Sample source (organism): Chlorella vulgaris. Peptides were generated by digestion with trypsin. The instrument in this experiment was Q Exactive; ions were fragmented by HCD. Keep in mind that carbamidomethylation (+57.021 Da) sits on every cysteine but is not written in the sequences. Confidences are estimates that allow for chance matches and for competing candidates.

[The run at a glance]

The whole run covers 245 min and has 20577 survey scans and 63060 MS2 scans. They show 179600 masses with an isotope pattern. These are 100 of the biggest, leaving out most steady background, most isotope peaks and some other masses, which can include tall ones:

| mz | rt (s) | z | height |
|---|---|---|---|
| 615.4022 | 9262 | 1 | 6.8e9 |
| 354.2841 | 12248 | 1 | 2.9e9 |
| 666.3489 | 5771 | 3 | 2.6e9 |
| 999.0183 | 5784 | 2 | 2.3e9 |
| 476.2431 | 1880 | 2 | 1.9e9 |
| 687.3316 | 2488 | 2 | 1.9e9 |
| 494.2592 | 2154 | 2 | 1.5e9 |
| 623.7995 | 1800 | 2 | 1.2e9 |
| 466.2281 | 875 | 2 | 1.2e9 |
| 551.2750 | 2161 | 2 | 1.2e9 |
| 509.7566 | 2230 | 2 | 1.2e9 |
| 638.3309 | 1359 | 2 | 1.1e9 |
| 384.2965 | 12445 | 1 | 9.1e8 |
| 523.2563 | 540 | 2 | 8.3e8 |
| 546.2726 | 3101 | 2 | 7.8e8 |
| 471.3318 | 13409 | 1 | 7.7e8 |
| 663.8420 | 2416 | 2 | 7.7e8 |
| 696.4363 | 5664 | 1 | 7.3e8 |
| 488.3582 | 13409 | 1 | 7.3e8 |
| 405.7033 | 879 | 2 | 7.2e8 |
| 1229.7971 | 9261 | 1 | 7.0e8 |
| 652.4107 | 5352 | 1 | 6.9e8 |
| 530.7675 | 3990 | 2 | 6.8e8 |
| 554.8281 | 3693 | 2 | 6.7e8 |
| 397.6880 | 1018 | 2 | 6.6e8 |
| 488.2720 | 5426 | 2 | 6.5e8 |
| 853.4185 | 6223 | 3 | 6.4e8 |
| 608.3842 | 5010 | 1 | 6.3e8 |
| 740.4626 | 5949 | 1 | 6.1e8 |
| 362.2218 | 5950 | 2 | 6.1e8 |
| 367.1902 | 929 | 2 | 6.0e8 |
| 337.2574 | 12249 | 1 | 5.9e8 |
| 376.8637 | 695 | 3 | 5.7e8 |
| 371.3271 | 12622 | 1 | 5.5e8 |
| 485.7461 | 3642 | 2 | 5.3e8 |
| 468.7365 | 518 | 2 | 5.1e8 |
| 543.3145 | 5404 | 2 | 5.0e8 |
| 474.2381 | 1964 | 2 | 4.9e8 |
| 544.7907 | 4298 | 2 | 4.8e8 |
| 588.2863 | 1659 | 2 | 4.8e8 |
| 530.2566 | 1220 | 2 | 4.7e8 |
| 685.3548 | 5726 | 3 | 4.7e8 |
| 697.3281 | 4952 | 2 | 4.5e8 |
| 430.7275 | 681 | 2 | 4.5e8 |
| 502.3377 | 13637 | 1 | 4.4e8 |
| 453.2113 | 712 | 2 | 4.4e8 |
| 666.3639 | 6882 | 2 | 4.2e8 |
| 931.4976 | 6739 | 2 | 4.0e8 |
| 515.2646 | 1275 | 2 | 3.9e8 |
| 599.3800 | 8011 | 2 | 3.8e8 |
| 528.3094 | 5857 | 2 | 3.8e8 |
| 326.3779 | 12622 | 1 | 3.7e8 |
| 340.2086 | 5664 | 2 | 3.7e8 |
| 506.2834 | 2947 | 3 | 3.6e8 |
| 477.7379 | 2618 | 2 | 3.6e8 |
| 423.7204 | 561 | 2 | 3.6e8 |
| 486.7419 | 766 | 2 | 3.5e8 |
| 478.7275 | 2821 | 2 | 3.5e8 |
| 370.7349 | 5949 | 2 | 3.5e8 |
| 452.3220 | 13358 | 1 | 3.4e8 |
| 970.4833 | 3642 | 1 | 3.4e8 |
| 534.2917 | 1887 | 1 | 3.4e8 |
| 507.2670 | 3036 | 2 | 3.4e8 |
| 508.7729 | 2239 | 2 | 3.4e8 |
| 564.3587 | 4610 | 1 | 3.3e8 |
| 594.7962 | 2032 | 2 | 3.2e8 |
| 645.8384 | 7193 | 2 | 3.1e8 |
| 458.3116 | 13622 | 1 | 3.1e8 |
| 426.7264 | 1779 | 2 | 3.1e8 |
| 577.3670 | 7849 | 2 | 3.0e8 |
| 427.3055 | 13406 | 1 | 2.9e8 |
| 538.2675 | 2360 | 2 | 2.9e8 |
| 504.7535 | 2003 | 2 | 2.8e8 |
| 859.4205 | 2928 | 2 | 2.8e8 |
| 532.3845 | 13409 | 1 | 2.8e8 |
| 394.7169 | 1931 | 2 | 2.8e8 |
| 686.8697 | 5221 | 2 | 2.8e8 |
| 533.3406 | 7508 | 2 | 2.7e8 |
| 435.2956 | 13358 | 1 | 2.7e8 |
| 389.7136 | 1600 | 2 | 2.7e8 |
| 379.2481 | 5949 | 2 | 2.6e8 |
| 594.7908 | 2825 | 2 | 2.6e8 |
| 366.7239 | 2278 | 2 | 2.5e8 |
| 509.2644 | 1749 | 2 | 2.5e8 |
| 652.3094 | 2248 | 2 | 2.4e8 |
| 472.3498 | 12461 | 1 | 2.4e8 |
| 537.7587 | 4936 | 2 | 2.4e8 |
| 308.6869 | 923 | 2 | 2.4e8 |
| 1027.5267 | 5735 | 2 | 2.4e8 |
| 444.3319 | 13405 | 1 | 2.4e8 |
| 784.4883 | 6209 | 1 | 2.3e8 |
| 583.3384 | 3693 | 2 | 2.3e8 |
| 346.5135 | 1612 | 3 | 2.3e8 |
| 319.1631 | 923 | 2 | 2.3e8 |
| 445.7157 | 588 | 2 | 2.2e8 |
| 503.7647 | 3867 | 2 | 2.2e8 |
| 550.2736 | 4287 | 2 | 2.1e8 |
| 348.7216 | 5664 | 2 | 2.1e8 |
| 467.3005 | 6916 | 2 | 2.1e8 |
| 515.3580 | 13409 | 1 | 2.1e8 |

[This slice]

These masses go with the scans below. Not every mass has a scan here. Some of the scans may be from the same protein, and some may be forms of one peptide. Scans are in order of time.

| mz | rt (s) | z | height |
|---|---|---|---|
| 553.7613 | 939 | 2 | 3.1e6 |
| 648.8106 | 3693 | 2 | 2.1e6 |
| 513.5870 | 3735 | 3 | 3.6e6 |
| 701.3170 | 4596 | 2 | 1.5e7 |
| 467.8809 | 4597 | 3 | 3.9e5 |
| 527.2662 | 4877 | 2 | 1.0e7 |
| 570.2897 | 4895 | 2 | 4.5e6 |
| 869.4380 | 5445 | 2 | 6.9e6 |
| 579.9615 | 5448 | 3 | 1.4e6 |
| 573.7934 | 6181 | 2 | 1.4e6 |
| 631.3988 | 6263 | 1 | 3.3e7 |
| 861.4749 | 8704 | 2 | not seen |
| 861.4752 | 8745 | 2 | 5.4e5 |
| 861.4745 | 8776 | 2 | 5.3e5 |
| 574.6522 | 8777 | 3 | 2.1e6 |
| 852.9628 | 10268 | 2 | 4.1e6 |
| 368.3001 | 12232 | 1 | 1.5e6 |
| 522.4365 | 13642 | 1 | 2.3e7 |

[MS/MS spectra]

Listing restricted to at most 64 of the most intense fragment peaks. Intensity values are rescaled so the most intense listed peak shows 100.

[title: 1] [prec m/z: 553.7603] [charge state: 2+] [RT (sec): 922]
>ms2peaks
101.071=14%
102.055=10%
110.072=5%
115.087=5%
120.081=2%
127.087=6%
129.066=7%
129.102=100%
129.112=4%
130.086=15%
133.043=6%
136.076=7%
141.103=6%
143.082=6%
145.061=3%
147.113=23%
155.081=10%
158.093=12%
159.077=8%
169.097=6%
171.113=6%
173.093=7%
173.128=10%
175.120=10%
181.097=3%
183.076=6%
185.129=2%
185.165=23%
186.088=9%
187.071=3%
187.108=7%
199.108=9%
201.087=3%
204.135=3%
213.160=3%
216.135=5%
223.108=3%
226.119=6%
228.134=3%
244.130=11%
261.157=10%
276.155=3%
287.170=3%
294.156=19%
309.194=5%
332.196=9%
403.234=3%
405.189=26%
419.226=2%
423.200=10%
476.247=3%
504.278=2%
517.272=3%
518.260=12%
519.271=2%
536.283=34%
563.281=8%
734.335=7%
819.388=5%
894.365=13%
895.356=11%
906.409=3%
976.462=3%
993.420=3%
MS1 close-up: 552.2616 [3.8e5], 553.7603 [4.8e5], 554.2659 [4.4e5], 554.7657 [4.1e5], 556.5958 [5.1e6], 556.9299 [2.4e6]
Peptide call: IVCDDTANAK
Probability correct: 0.95
Other possibilities: none found
Fragment assignments: 147.11 y1 +K; 332.20 y3 +NA; 403.23 y4 +A; 504.28 y5 +T; 734.34 y7 +DD; 894.37 y8 +C; 993.42 y9 +V; 213.16 b2 +IV; 129.10 y1-H2O; 130.09 y1-NH3; 244.13 y5-NH3++; 185.17 a2; 133.04 C(cam) immonium

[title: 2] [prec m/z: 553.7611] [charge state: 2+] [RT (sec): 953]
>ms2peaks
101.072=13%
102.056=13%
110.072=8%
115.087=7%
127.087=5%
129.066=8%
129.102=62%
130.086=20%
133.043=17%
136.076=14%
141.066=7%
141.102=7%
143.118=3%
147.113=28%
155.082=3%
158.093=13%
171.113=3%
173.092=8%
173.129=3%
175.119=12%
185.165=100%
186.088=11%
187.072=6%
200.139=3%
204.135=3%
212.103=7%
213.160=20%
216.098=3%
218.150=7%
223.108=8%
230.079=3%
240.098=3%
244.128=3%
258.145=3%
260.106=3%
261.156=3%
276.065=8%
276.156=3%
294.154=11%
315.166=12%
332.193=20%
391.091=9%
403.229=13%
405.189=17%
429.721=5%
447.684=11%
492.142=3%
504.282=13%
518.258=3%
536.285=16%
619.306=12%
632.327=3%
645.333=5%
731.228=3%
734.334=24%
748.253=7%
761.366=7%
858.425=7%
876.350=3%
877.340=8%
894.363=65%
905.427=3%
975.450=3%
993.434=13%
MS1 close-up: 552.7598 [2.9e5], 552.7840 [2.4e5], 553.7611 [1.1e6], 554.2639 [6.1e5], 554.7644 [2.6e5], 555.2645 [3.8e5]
Same precursor as scan 1. Recurring here: scan 1's b2, y1, y3, y4, y5, y7, y8 and y9.
Peptide call: IVCDDTANAK
Probability correct: 0.99
Other possibilities: none found
Fragment assignments: 147.11 y1 +K; 218.15 y2 +A; 332.19 y3 +N; 403.23 y4 +A; 504.28 y5 +T; 619.31 y6 +D; 734.33 y7 +D; 894.36 y8 +C; 447.68 y8++; 993.43 y9 +V; 213.16 b2 +IV; 129.10 y1-H2O; 130.09 y1-NH3; 200.14 y2-H2O; 315.17 y3-NH3; 244.13 y5-NH3++; 876.35 y8-H2O; 877.34 y8-NH3; 185.17 a2; 155.08 int TA-H2O; 158.09 int AN-CO; 173.09 int TA; 186.09 int AN; 260.11 int VC; 276.07 int CD; 391.09 int CDD; 492.14 int CDDT; 133.04 C(cam) immonium

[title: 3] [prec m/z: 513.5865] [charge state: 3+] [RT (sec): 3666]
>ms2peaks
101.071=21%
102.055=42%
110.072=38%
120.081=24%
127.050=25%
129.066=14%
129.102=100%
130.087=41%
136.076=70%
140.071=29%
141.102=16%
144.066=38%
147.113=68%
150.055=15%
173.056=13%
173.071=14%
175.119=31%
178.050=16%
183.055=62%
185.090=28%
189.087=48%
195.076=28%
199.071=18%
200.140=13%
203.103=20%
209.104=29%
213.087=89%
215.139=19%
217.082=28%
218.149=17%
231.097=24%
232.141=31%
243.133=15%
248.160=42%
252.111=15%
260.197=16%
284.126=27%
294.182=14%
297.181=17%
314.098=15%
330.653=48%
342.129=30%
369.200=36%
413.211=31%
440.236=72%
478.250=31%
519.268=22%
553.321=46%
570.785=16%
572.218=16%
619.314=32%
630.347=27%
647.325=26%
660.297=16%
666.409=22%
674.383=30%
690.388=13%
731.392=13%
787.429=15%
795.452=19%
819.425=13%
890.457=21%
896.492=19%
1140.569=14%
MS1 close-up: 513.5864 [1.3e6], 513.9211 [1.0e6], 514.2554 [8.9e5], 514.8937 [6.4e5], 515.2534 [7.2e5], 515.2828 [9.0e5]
Peptide call: ETAPDETELLAHGR
Probability correct: 0.99
Other possibilities: none found
Fragment assignments: 175.12 y1 +R; 232.14 y2 +G; 369.20 y3 +H; 440.24 y4 +A; 553.32 y5 +L; 666.41 y6 +L; 795.45 y7 +E; 896.49 y8 +T; 1140.57 y10 +DE; 570.79 y10++; 619.31 y11++ +P; 413.21 y11+++; 231.10 b2 +ET; 213.09 b2-H2O; 284.13 b3-H2O; 102.06 a1; 203.10 a2; 342.13 int PDE; 572.22 int PDETE; 110.07 H immonium

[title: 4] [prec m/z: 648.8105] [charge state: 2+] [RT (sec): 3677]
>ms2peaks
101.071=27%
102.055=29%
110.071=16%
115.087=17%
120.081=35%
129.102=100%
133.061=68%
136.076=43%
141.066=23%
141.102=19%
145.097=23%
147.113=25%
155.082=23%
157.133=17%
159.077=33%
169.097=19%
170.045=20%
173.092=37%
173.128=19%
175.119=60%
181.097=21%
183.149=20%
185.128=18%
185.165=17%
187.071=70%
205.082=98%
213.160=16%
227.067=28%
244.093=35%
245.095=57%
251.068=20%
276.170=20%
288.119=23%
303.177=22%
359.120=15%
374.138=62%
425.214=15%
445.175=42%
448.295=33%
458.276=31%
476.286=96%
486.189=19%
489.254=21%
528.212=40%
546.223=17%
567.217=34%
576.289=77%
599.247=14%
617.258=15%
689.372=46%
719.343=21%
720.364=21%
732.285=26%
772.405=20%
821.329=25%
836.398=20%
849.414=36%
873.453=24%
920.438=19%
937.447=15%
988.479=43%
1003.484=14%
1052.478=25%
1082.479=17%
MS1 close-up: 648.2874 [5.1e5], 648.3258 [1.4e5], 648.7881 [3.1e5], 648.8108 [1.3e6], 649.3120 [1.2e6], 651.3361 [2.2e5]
Peptide call: KFTVPM(ox)EATADA
Probability correct: 0.99
Other possibilities: none found
Fragment assignments: 205.08 y2 +DA; 821.33 y8; 276.17 b2 +KF; 476.29 b4 +TV; 720.36 b6 +PM(ox); 849.41 b7 +E; 425.21 b7++; 920.44 b8 +A; 187.07 y2-H2O; 458.28 b4-H2O; 1003.48 b9-H2O; 288.12 int TAD; 374.14 int PM(ox)E; 445.18 int PM(ox)EA; 546.22 int PM(ox)EAT; 617.26 int PM(ox)EATA; 102.06 E immonium; 120.08 F immonium
Probable co-eluting peptide: DQDTM(ox)LSWQR (2+), giving 175.12 y1; 244.09 b2; 303.18 y2; 359.12 b3; 489.25 y3; 576.29 y4; 689.37 y5; 1052.48 y8

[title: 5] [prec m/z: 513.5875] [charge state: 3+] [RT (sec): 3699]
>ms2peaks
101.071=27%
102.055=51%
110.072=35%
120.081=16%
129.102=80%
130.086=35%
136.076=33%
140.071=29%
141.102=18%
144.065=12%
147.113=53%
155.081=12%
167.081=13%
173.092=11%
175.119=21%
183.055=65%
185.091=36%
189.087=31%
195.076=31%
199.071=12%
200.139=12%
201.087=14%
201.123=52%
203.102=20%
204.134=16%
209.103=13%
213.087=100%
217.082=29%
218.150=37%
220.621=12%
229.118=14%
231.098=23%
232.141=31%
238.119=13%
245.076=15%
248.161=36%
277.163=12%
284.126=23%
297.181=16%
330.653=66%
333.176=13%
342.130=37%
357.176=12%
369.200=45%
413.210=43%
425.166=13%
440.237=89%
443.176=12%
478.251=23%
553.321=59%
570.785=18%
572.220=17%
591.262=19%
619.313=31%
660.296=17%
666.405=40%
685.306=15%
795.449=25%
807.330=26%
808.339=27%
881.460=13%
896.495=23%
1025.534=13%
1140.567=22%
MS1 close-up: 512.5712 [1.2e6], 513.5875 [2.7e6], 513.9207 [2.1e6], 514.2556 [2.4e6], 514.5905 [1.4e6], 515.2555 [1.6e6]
Same precursor as scan 3. The peaks in common include scan 3's y5, y6, y7, y8, y10, y10++, y11++ and y11+++.
Peptide call: ETAPDETELLAHGR
Probability correct: 0.99
Other possibilities: none found
Fragment assignments: 175.12 y1 +R; 232.14 y2 +G; 369.20 y3 +H; 440.24 y4 +A; 220.62 y4++; 553.32 y5 +L; 277.16 y5++; 666.41 y6 +L; 795.45 y7 +E; 896.50 y8 +T; 1025.53 y9 +E; 1140.57 y10 +D; 570.79 y10++; 619.31 y11++ +P; 413.21 y11+++; 231.10 b2 +ET; 213.09 b2-H2O; 284.13 b3-H2O; 102.06 a1; 203.10 a2; 342.13 int PDE; 443.18 int PDET; 572.22 int PDETE; 685.31 int PDETEL; 110.07 H immonium

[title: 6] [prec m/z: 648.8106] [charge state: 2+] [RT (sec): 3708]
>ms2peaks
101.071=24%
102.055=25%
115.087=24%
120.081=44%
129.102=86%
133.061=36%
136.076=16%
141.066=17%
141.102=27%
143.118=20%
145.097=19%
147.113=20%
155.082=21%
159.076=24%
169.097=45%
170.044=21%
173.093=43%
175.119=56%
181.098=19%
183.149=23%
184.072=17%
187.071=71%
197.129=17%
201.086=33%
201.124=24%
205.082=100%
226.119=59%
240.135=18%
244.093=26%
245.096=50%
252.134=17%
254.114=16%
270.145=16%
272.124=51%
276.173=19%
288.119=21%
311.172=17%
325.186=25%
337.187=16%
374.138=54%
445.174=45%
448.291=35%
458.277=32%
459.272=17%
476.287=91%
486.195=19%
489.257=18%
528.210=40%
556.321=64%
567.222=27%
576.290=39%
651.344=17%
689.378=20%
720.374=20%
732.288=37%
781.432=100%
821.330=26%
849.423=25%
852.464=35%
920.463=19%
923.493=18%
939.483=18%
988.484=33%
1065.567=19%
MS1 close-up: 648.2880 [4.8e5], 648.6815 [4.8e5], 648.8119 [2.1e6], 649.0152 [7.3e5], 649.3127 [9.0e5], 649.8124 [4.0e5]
Same precursor as scan 4. Recurring here: that scan's b2, b4, b6, b7, y2 and y8.
Peptide call: KFTVPM(ox)EATADA
Probability correct: 0.99
Other possibilities: none found
Fragment assignments: 205.08 y2 +DA; 821.33 y8; 276.17 b2 +KF; 476.29 b4 +TV; 720.37 b6 +PM(ox); 849.42 b7 +E; 920.46 b8 +A; 187.07 y2-H2O; 458.28 b4-H2O; 556.32 b5-NH3; 448.29 a4; 288.12 int TAD; 374.14 int PM(ox)E; 445.17 int PM(ox)EA; 102.06 E immonium; 120.08 F immonium

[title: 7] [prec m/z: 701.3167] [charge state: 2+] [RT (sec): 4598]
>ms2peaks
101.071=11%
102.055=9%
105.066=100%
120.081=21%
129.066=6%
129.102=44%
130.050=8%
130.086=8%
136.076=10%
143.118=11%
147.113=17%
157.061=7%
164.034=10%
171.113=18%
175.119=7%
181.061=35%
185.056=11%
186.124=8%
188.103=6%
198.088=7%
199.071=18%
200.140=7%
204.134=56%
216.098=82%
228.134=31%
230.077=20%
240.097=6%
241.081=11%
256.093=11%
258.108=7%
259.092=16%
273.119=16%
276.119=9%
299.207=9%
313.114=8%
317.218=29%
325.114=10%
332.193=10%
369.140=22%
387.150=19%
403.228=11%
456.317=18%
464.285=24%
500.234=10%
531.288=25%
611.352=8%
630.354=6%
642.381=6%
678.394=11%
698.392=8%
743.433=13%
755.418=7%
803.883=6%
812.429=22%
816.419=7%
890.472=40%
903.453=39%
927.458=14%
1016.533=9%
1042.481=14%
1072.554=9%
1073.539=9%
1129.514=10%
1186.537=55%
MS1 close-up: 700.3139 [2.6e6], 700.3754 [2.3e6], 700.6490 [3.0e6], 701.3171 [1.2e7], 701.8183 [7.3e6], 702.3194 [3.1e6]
Peptide call: SQGSDDGGSFFLGK
Probability correct: 0.99
Other possibilities: none found
Fragment assignments: 147.11 y1 +K; 204.13 y2 +G; 317.22 y3 +L; 464.29 y4 +F; 611.35 y5 +F; 698.39 y6 +S; 812.43 y8 +GG; 927.46 y9 +D; 1042.48 y10 +D; 1129.51 y11 +S; 1186.54 y12 +G; 216.10 b2 +SQ; 273.12 b3 +G; 129.10 y1-H2O; 130.09 y1-NH3; 186.12 y2-H2O; 299.21 y3-H2O; 198.09 b2-H2O; 199.07 b2-NH3; 256.09 b3-NH3; 188.10 a2; 230.08 int DGG; 101.07 Q immonium; 120.08 F immonium
Probable co-eluting peptide: VAGVDDVTGEPLVK (2+), giving 171.11 b2; 228.13 b3; 456.32 y4; 642.38 y6; 743.43 y7; 1072.55 y10

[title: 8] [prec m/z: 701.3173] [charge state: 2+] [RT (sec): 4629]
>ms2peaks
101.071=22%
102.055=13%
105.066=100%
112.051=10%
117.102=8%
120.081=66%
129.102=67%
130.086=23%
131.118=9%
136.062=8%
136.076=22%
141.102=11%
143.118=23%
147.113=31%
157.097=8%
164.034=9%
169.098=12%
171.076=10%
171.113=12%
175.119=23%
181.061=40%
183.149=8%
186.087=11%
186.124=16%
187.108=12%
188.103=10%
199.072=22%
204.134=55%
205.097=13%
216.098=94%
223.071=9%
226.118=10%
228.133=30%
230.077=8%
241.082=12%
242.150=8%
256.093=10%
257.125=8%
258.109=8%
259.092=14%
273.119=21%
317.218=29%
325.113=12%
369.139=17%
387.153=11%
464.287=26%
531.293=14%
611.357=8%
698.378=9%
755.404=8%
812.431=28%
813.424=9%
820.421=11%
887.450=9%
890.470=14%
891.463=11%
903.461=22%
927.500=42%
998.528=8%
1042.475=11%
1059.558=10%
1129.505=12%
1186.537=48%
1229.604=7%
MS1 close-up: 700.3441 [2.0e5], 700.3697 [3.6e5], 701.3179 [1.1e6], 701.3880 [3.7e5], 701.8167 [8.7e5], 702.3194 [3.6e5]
The same precursor as scan 7. Recurring here: scan 7's y2, y3, y4, y5, y8, y10, y11 and y12.
Peptide call: SQGSDDGGSFFLGK
Probability correct: 0.99
Other possibilities: none found
Fragment assignments: 147.11 y1 +K; 204.13 y2 +G; 317.22 y3 +L; 464.29 y4 +F; 611.36 y5 +F; 755.40 y7 +GS; 812.43 y8 +G; 1042.48 y10 +DD; 1129.51 y11 +S; 1186.54 y12 +G; 216.10 b2 +SQ; 273.12 b3 +G; 129.10 y1-H2O; 130.09 y1-NH3; 186.12 y2-H2O; 187.11 y2-NH3; 199.07 b2-NH3; 256.09 b3-NH3; 188.10 a2; 143.12 int LG-CO; 171.11 int LG; 186.09 int QG; 230.08 int DGG; 101.07 Q immonium; 120.08 F immonium

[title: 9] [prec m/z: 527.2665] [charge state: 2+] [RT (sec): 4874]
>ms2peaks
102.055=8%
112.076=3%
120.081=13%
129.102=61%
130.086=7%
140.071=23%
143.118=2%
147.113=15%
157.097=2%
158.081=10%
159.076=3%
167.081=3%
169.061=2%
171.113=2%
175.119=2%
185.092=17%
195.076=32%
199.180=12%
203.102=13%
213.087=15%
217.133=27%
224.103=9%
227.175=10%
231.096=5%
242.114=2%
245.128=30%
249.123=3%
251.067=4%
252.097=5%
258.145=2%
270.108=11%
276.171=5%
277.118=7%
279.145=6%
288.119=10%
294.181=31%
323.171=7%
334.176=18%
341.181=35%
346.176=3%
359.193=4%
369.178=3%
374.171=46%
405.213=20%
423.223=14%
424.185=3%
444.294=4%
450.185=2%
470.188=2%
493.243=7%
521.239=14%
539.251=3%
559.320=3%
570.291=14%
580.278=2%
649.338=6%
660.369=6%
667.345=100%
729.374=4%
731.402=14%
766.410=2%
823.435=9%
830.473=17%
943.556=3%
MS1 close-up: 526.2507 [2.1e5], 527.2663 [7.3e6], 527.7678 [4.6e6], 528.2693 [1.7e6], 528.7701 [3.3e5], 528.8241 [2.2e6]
Peptide call: ETGVPFEFK
Probability correct: 0.99
Other possibilities: none found
Fragment assignments: 147.11 y1 +K; 294.18 y2 +F; 423.22 y3 +E; 570.29 y4 +F; 667.35 y5 +P; 334.18 y5++; 766.41 y6 +V; 823.44 y7 +G; 231.10 b2 +ET; 288.12 b3 +G; 129.10 y1-H2O; 130.09 y1-NH3; 276.17 y2-H2O; 405.21 y3-H2O; 649.34 y5-H2O; 213.09 b2-H2O; 270.11 b3-H2O; 369.18 b4-H2O; 102.06 a1; 203.10 a2; 157.10 int GV; 159.08 int TG; 217.13 int PF-CO; 245.13 int PF; 249.12 int FE-CO; 258.15 int TGV; 277.12 int FE; 374.17 int PFE; 424.19 int FEF; 521.24 int PFEF; 120.08 F immonium

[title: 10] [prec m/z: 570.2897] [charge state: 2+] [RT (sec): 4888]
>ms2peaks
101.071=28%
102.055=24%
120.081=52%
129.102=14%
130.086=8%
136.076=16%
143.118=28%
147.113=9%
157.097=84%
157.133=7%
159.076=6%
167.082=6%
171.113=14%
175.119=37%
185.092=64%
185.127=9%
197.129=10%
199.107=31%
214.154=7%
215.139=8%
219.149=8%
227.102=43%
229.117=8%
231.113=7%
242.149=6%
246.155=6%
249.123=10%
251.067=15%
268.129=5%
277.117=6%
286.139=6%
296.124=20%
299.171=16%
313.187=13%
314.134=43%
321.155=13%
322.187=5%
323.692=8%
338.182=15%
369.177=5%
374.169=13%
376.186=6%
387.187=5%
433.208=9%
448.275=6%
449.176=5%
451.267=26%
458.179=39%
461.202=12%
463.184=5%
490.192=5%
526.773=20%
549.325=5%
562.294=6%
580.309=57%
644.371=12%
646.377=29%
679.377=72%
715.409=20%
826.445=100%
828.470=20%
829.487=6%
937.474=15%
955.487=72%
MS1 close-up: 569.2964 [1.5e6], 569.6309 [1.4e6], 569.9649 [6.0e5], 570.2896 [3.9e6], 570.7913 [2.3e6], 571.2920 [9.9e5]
Peptide call: SPEFVELYR
Probability correct: 0.99
Other possibilities: none found
Fragment assignments: 175.12 y1 +R; 338.18 y2 +Y; 451.27 y3 +L; 580.31 y4 +E; 679.38 y5 +V; 826.45 y6 +F; 955.49 y7 +E; 526.77 y8++ +P; 185.09 b2 +SP; 314.13 b3 +E; 461.20 b4 +F; 321.16 y2-NH3; 562.29 y4-H2O; 937.47 y7-H2O; 167.08 b2-H2O; 296.12 b3-H2O; 157.10 a2; 286.14 a3; 433.21 a4; 199.11 int PE-CO; 227.10 int PE; 229.12 int VE; 249.12 int EF-CO; 277.12 int EF; 374.17 int PEF; 376.19 int EFV; 102.06 E immonium; 120.08 F immonium; 136.08 Y immonium

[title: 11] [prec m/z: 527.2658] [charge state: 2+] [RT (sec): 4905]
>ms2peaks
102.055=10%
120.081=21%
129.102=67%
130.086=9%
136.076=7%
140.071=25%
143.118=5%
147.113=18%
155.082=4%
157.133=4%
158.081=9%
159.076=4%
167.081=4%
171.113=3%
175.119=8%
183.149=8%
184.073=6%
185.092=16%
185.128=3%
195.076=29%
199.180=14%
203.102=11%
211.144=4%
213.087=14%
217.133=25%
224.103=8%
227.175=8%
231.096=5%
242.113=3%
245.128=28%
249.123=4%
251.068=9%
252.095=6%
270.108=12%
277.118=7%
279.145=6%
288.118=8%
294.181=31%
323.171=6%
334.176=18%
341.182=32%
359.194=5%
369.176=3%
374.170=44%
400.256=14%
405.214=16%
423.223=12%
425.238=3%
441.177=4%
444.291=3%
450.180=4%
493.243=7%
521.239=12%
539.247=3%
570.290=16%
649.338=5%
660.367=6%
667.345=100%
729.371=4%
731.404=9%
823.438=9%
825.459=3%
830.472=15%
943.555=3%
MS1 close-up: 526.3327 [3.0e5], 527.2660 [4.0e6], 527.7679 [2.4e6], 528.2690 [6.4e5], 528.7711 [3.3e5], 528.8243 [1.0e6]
The same precursor as scan 9. The peaks in common include scan 9's b3, y1, y2, y3, y4, y5, y5++ and y7.
Peptide call: ETGVPFEFK
Probability correct: 0.99
Other possibilities: none found
Fragment assignments: 147.11 y1 +K; 294.18 y2 +F; 423.22 y3 +E; 570.29 y4 +F; 667.35 y5 +P; 334.18 y5++; 823.44 y7 +GV; 231.10 b2 +ET; 288.12 b3 +G; 129.10 y1-H2O; 130.09 y1-NH3; 405.21 y3-H2O; 649.34 y5-H2O; 213.09 b2-H2O; 270.11 b3-H2O; 369.18 b4-H2O; 102.06 a1; 203.10 a2; 374.17 int PFE; 521.24 int PFEF; 120.08 F immonium

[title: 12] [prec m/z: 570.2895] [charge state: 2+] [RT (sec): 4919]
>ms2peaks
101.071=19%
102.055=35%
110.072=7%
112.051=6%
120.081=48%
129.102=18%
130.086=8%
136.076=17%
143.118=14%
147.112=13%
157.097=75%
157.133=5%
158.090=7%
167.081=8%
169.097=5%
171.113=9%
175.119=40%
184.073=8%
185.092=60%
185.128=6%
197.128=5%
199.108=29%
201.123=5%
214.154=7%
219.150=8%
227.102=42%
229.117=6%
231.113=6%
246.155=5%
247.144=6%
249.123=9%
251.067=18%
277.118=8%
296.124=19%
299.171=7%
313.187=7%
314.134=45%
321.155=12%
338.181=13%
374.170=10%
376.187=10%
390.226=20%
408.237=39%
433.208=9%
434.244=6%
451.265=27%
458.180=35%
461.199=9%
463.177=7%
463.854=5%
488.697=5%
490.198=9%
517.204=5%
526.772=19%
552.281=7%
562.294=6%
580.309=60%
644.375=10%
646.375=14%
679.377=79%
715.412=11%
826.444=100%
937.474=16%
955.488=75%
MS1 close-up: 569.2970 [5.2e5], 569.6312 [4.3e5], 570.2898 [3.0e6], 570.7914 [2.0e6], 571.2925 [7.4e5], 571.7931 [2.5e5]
Same precursor as scan 10. The peaks in common include scan 10's y1, y2, y3, y4, y5, y6, y7 and y8++.
Peptide call: SPEFVELYR
Probability correct: 0.99
Other possibilities: none found
Fragment assignments: 175.12 y1 +R; 338.18 y2 +Y; 451.27 y3 +L; 580.31 y4 +E; 679.38 y5 +V; 826.44 y6 +F; 955.49 y7 +E; 526.77 y8++ +P; 185.09 b2 +SP; 314.13 b3 +E; 461.20 b4 +F; 158.09 y1-NH3; 321.16 y2-NH3; 434.24 y3-NH3; 562.29 y4-H2O; 937.47 y7-H2O; 167.08 b2-H2O; 296.12 b3-H2O; 157.10 a2; 433.21 a4; 199.11 int PE-CO; 201.12 int VE-CO; 219.15 int FV-CO; 227.10 int PE; 229.12 int VE; 247.14 int FV; 249.12 int EF-CO; 277.12 int EF; 374.17 int PEF; 376.19 int EFV; 102.06 E immonium; 120.08 F immonium; 136.08 Y immonium

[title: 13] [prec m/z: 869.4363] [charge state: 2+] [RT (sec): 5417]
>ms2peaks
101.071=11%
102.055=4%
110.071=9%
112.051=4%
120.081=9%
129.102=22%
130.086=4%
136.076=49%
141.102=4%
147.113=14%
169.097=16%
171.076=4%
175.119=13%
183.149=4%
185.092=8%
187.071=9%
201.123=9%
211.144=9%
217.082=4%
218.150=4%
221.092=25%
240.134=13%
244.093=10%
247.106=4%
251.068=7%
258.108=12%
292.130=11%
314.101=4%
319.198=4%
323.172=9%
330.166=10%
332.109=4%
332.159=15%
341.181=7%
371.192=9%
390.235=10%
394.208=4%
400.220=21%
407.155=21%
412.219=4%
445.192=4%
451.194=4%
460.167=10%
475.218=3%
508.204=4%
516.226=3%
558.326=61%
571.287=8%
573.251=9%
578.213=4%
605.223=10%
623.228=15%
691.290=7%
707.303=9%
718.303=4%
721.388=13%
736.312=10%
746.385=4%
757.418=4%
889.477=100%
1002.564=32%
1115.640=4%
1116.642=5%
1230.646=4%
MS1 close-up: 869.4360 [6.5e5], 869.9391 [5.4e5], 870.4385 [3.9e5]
Peptide call: YGADTDILPAYPAATAK
Probability correct: 0.99
Other possibilities: none found
Fragment assignments: 147.11 y1 +K; 218.15 y2 +A; 319.20 y3 +T; 390.24 y4 +A; 558.33 y6 +PA; 721.39 y7 +Y; 889.48 y9 +PA; 1002.56 y10 +L; 1115.64 y11 +I; 221.09 b2 +YG; 292.13 b3 +A; 407.16 b4 +D; 508.20 b5 +T; 623.23 b6 +D; 736.31 b7 +I; 129.10 y1-H2O; 130.09 y1-NH3; 201.12 y2-NH3; 605.22 b6-H2O; 718.30 b7-H2O; 141.10 int PA-CO; 169.10 int PA; 183.15 int LP-CO; 187.07 int AD; 211.14 int LP; 217.08 int DT; 240.13 int PAA; 244.09 int GAD; 314.10 int DTD-H2O; 330.17 int TDI; 332.11 int DTD; 332.16 int PAY; 341.18 int PAAT; 412.22 int PAATA; 445.19 int DTDI; 571.29 int PAYPAA; 136.08 Y immonium; 1116.64 y11 iso1

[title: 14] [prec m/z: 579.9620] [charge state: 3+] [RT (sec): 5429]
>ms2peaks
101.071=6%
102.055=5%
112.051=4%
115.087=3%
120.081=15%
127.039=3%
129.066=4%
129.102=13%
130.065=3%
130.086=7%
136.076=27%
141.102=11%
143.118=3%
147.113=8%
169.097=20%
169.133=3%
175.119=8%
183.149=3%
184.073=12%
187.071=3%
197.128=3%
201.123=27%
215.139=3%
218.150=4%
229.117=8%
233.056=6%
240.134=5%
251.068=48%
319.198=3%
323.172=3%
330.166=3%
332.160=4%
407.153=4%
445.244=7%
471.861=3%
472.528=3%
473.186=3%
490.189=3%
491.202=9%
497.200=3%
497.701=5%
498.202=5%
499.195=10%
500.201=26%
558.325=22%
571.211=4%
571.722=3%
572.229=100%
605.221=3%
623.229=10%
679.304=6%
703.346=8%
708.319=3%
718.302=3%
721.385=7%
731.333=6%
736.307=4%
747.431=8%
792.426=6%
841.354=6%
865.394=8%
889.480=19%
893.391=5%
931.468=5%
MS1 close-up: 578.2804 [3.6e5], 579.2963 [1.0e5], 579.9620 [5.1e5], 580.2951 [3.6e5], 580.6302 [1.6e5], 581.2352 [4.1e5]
Same neutral mass as scan 13, in a different charge state and at about the same time. Recurring here: scan 13's b6, b7, y1, y2, y3, y6, y7 and y9.
Peptide call: YGADTDILPAYPAATAK
Probability correct: 0.99
Other possibilities: none found
Fragment assignments: 147.11 y1 +K; 218.15 y2 +A; 319.20 y3 +T; 558.33 y6 +PAA; 721.39 y7 +Y; 792.43 y8 +A; 889.48 y9 +P; 445.24 y9++; 407.15 b4; 623.23 b6 +TD; 736.31 b7 +I; 129.10 y1-H2O; 130.09 y1-NH3; 201.12 y2-NH3; 490.19 b5-H2O; 605.22 b6-H2O; 718.30 b7-H2O; 708.32 a7; 240.13 int PAA; 330.17 int TDI; 332.16 int PAY; 136.08 Y immonium

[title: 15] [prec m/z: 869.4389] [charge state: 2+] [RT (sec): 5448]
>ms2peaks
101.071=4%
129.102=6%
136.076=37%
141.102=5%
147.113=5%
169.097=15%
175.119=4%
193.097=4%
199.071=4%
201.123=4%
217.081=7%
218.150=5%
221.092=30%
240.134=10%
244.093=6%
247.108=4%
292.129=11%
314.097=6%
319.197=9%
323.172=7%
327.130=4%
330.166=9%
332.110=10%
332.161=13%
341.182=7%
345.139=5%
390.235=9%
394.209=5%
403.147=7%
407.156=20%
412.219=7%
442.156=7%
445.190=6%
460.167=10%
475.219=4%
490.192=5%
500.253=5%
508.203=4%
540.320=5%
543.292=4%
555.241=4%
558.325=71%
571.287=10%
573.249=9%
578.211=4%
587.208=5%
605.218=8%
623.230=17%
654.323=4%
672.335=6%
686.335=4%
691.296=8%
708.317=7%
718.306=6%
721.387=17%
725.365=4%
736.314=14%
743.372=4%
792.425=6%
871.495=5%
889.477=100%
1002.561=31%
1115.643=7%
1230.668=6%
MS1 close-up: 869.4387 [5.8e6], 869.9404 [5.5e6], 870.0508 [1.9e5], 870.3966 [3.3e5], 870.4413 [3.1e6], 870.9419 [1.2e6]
Same neutral mass as scan 14, in a different charge state and at about the same time. The peaks in common include that scan's b7, y1, y2, y3, y6, y7, y8 and y9.
Peptide call: YGADTDILPAYPAATAK
Probability correct: 0.99
Other possibilities: none found
Fragment assignments: 147.11 y1 +K; 218.15 y2 +A; 319.20 y3 +T; 390.24 y4 +A; 558.33 y6 +PA; 721.39 y7 +Y; 792.43 y8 +A; 889.48 y9 +P; 1002.56 y10 +L; 1115.64 y11 +I; 1230.67 y12 +D; 221.09 b2 +YG; 292.13 b3 +A; 407.16 b4 +D; 508.20 b5 +T; 623.23 b6 +D; 736.31 b7 +I; 129.10 y1-H2O; 201.12 y2-NH3; 490.19 b5-H2O; 605.22 b6-H2O; 718.31 b7-H2O; 193.10 a2; 708.32 a7; 141.10 int PA-CO; 169.10 int PA; 199.07 int DT-H2O; 217.08 int DT; 240.13 int PAA; 244.09 int GAD; 314.10 int DTD-H2O; 330.17 int TDI; 332.11 int DTD; 332.16 int PAY; 341.18 int PAAT; 345.14 int GADT; 403.15 int ADTD; 412.22 int PAATA; 445.19 int DTDI; 500.25 int PAYPA; 571.29 int PAYPAA; 136.08 Y immonium

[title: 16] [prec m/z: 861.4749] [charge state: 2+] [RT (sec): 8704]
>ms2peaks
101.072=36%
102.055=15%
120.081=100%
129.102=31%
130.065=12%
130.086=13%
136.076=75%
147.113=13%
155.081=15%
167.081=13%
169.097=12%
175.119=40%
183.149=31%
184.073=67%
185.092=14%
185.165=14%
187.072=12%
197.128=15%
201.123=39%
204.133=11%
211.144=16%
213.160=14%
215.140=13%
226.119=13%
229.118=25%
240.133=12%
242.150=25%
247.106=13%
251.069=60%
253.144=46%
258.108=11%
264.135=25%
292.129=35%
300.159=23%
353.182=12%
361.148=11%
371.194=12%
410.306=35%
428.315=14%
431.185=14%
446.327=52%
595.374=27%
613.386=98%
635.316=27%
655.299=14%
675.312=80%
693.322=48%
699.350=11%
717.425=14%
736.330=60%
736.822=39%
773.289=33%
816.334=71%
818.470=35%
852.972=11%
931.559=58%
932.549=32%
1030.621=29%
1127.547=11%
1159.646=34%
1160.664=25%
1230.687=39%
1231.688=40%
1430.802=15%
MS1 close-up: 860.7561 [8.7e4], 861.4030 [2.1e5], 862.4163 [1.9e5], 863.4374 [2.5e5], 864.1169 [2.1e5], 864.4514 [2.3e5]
Peptide call: QYSIAEVLTTSLLQR
Probability correct: 0.98
Other possibilities: none found
Fragment assignments: 175.12 y1 +R; 717.43 y6; 818.47 y7 +T; 931.56 y8 +L; 1030.62 y9 +V; 1159.65 y10 +E; 1230.69 y11 +A; 1430.80 y13 +SI; 292.13 b2 +QY; 361.15 b3-H2O; 675.31 b6-NH3; 101.07 a1; 264.14 a2; 852.97 precursor-NH3++; 102.06 E immonium; 136.08 Y immonium; 1231.69 y11 iso1

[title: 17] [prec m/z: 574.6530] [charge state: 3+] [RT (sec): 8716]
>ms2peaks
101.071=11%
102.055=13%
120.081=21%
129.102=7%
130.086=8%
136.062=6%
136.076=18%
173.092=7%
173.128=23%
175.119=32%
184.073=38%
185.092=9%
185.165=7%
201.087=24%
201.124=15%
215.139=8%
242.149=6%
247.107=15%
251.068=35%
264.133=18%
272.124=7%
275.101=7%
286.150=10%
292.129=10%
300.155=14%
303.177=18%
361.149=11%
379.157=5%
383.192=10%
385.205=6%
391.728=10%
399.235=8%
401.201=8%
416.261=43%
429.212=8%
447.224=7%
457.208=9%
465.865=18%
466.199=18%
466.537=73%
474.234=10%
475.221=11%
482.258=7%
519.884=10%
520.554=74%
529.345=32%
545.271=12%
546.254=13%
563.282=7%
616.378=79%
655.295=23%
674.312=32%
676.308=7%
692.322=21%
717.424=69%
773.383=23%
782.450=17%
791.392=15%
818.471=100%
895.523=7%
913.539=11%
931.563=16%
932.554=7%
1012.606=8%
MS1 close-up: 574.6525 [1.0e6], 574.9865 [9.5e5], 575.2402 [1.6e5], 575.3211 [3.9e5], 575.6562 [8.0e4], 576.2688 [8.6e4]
The same neutral mass as scan 16, at another charge and at about the same time. The peaks in common include that scan's b2, y1, y6, y7 and y8.
Peptide call: QYSIAEVLTTSLLQR
Probability correct: 0.99
Other possibilities: none found
Fragment assignments: 175.12 y1 +R; 303.18 y2 +Q; 416.26 y3 +L; 529.35 y4 +L; 616.38 y5 +S; 717.42 y6 +T; 818.47 y7 +T; 931.56 y8 +L; 292.13 b2 +QY; 379.16 b3 +S; 563.28 b5 +IA; 692.32 b6 +E; 791.39 b7 +V; 286.15 y2-NH3; 399.24 y3-NH3; 913.54 y8-H2O; 1012.61 y9-H2O; 275.10 b2-NH3; 361.15 b3-H2O; 474.23 b4-H2O; 475.22 b4-NH3; 545.27 b5-H2O; 546.25 b5-NH3; 674.31 b6-H2O; 773.38 b7-H2O; 101.07 a1; 264.13 a2; 173.09 int AE-CO; 173.13 int SI-CO; 201.09 int AE; 201.12 int SI; 215.14 int LT; 242.15 int LQ; 300.16 int AEV; 401.20 int SIAE; 102.06 E immonium; 136.08 Y immonium

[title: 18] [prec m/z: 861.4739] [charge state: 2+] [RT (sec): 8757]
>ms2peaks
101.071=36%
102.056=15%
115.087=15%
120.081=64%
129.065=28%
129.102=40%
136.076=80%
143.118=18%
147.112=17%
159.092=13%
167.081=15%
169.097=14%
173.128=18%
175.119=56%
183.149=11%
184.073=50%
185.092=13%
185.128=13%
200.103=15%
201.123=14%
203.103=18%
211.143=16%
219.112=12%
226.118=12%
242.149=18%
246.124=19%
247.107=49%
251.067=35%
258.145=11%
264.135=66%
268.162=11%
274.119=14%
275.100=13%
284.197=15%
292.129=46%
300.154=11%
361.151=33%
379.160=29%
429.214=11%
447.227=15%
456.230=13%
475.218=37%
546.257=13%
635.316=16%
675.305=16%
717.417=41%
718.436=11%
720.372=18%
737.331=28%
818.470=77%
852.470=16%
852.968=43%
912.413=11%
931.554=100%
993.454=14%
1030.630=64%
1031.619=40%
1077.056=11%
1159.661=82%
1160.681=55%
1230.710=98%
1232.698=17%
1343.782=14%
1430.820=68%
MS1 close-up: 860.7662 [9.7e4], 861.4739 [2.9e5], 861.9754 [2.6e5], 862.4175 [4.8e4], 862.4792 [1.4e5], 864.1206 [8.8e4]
The same precursor as scan 16. The peaks in common include scan 16's y1, y6, y7, y8, y9, y10, y11 and y13.
Peptide call: QYSIAEVLTTSLLQR
Probability correct: 0.99
Other possibilities: none found
Fragment assignments: 175.12 y1 +R; 717.42 y6; 818.47 y7 +T; 931.55 y8 +L; 1030.63 y9 +V; 1159.66 y10 +E; 1230.71 y11 +A; 1343.78 y12 +I; 1430.82 y13 +S; 292.13 b2 +QY; 379.16 b3 +S; 274.12 b2-H2O; 275.10 b2-NH3; 361.15 b3-H2O; 475.22 b4-NH3; 546.26 b5-NH3; 675.31 b6-NH3; 101.07 a1; 264.14 a2; 852.47 precursor-H2O++; 852.97 precursor-NH3++; 173.13 int SI-CO; 185.09 int TT-H2O; 185.13 int IA; 201.12 int SI; 203.10 int TT; 242.15 int LQ; 300.15 int AEV; 102.06 E immonium; 136.08 Y immonium

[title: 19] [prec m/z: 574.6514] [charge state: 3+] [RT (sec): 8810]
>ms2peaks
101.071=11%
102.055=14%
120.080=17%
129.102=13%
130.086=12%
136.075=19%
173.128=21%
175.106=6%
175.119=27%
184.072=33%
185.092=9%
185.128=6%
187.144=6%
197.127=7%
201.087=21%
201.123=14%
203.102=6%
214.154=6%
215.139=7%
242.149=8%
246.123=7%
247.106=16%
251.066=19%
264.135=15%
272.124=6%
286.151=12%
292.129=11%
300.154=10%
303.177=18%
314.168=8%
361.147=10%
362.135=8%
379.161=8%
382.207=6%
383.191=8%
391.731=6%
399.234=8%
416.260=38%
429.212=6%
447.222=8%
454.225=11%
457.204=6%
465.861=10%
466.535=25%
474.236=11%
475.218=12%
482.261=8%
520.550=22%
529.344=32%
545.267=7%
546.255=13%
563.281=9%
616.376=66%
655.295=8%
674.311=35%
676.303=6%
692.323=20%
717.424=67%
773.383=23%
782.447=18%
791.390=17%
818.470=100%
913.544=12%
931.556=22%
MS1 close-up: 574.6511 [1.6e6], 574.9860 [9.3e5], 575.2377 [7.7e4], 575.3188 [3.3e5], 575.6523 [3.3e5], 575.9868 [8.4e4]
The same neutral mass as scan 18, in a different charge state. Shared peaks include that scan's b2, b3, y1, y6, y7 and y8.
Peptide call: QYSIAEVLTTSLLQR
Probability correct: 0.99
Other possibilities: none found
Fragment assignments: 175.12 y1 +R; 303.18 y2 +Q; 416.26 y3 +L; 529.34 y4 +L; 616.38 y5 +S; 717.42 y6 +T; 818.47 y7 +T; 931.56 y8 +L; 292.13 b2 +QY; 379.16 b3 +S; 563.28 b5 +IA; 692.32 b6 +E; 791.39 b7 +V; 286.15 y2-NH3; 399.23 y3-NH3; 913.54 y8-H2O; 361.15 b3-H2O; 362.14 b3-NH3; 474.24 b4-H2O; 475.22 b4-NH3; 545.27 b5-H2O; 546.26 b5-NH3; 674.31 b6-H2O; 773.38 b7-H2O; 101.07 a1; 264.14 a2; 173.13 int SI-CO; 175.11 int TT-CO; 185.09 int TT-H2O; 185.13 int IA; 187.14 int LT-CO; 197.13 int LT-H2O; 201.09 int AE; 201.12 int SI; 203.10 int TT; 214.15 int LQ-CO; 215.14 int LT; 242.15 int LQ; 300.15 int AEV; 314.17 int IAE; 102.06 E immonium; 136.08 Y immonium

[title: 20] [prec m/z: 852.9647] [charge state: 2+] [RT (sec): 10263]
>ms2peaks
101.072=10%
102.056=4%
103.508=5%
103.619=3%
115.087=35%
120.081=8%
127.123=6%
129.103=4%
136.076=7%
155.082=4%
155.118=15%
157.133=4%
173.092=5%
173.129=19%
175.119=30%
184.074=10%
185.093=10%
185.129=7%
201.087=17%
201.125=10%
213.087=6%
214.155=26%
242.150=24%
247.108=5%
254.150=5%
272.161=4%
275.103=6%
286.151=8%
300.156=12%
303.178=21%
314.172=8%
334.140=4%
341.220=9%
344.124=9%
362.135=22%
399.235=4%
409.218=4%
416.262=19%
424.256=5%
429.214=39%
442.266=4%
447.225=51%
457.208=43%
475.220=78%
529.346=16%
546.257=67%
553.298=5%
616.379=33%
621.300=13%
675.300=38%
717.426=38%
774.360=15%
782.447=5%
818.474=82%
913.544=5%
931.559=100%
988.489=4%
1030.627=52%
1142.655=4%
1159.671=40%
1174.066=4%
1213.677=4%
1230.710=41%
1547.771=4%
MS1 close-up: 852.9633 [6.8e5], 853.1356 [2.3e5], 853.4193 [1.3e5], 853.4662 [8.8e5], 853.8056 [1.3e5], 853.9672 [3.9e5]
Relative to scan 19, this peptide measures about 17.02 Da lighter. The peaks in common include scan 19's y1, y2, y3, y4, y5, y6, y7 and y8. Moved by the same mass: that scan's b3 to 362.14, b5 to 546.26, b6 to 675.30.
Peptide call: (pyro)-QYSIAEVLTTSLLQR
Probability correct: 0.99
Other possibilities: none found
Fragment assignments: 175.12 y1 +R; 303.18 y2 +Q; 416.26 y3 +L; 529.35 y4 +L; 616.38 y5 +S; 717.43 y6 +T; 818.47 y7 +T; 931.56 y8 +L; 1030.63 y9 +V; 1159.67 y10 +E; 1230.71 y11 +A; 275.10 b2 +(pyro)-QY; 362.14 b3 +S; 475.22 b4 +I; 546.26 b5 +A; 675.30 b6 +E; 286.15 y2-NH3; 399.24 y3-NH3; 913.54 y8-H2O; 1213.68 y11-NH3; 344.12 b3-H2O; 457.21 b4-H2O; 247.11 a2; 334.14 a3; 447.23 a4; 157.13 int IA-CO; 173.09 int AE-CO; 173.13 int SI-CO; 185.13 int IA; 201.09 int AE; 201.13 int SI; 214.16 int LQ-CO; 242.15 int LQ; 254.15 int SIA-H2O; 272.16 int SIA; 300.16 int AEV; 314.17 int IAE; 442.27 int SLLQ; 101.07 Q immonium; 102.06 E immonium; 136.08 Y immonium

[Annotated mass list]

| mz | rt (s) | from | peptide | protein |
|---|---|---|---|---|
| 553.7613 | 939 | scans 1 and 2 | IVCDDTANAK | Glutathione S-transferase (A0A9D4TJ90) |
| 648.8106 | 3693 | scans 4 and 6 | KFTVPM(ox)EATADA | Glutathione S-transferase (A0A9D4TJ90) |
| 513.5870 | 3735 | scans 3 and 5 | ETAPDETELLAHGR | Glutathione S-transferase (A0A9D4TJ90) |
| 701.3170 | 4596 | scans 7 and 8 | SQGSDDGGSFFLGK | Glutathione S-transferase (A0A9D4TJ90) |
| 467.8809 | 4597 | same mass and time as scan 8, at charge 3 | SQGSDDGGSFFLGK | Glutathione S-transferase (A0A9D4TJ90) |
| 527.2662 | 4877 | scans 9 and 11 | ETGVPFEFK | Glutathione S-transferase (A0A9D4TJ90) |
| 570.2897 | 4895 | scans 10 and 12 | SPEFVELYR | Glutathione S-transferase (A0A9D4TJ90) |
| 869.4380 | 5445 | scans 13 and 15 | YGADTDILPAYPAATAK | Glutathione S-transferase (A0A9D4TJ90) |
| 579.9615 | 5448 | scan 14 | YGADTDILPAYPAATAK | Glutathione S-transferase (A0A9D4TJ90) |
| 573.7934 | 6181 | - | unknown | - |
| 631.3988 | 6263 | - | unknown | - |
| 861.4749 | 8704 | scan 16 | QYSIAEVLTTSLLQR | Glutathione S-transferase (A0A9D4TJ90) |
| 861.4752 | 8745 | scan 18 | QYSIAEVLTTSLLQR | Glutathione S-transferase (A0A9D4TJ90) |
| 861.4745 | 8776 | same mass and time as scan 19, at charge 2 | QYSIAEVLTTSLLQR | Glutathione S-transferase (A0A9D4TJ90) |
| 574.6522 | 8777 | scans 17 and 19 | QYSIAEVLTTSLLQR | Glutathione S-transferase (A0A9D4TJ90) |
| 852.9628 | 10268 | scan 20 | (pyro)-QYSIAEVLTTSLLQR | Glutathione S-transferase (A0A9D4TJ90) |
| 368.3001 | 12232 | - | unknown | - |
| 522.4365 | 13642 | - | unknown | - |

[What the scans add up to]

- Scans 1, 2, 3, 4, 5, 6, 7, 8, 9, 10, 11, 12, 13, 14, 15, 16, 17, 18, 19 and 20: 8 peptides of Glutathione S-transferase (D9Q98_006991, A0A9D4TJ90). These scans cover residues 58-66, 74-82, 84-93, 118-134, 182-210 and 250-275 of its 275 residues.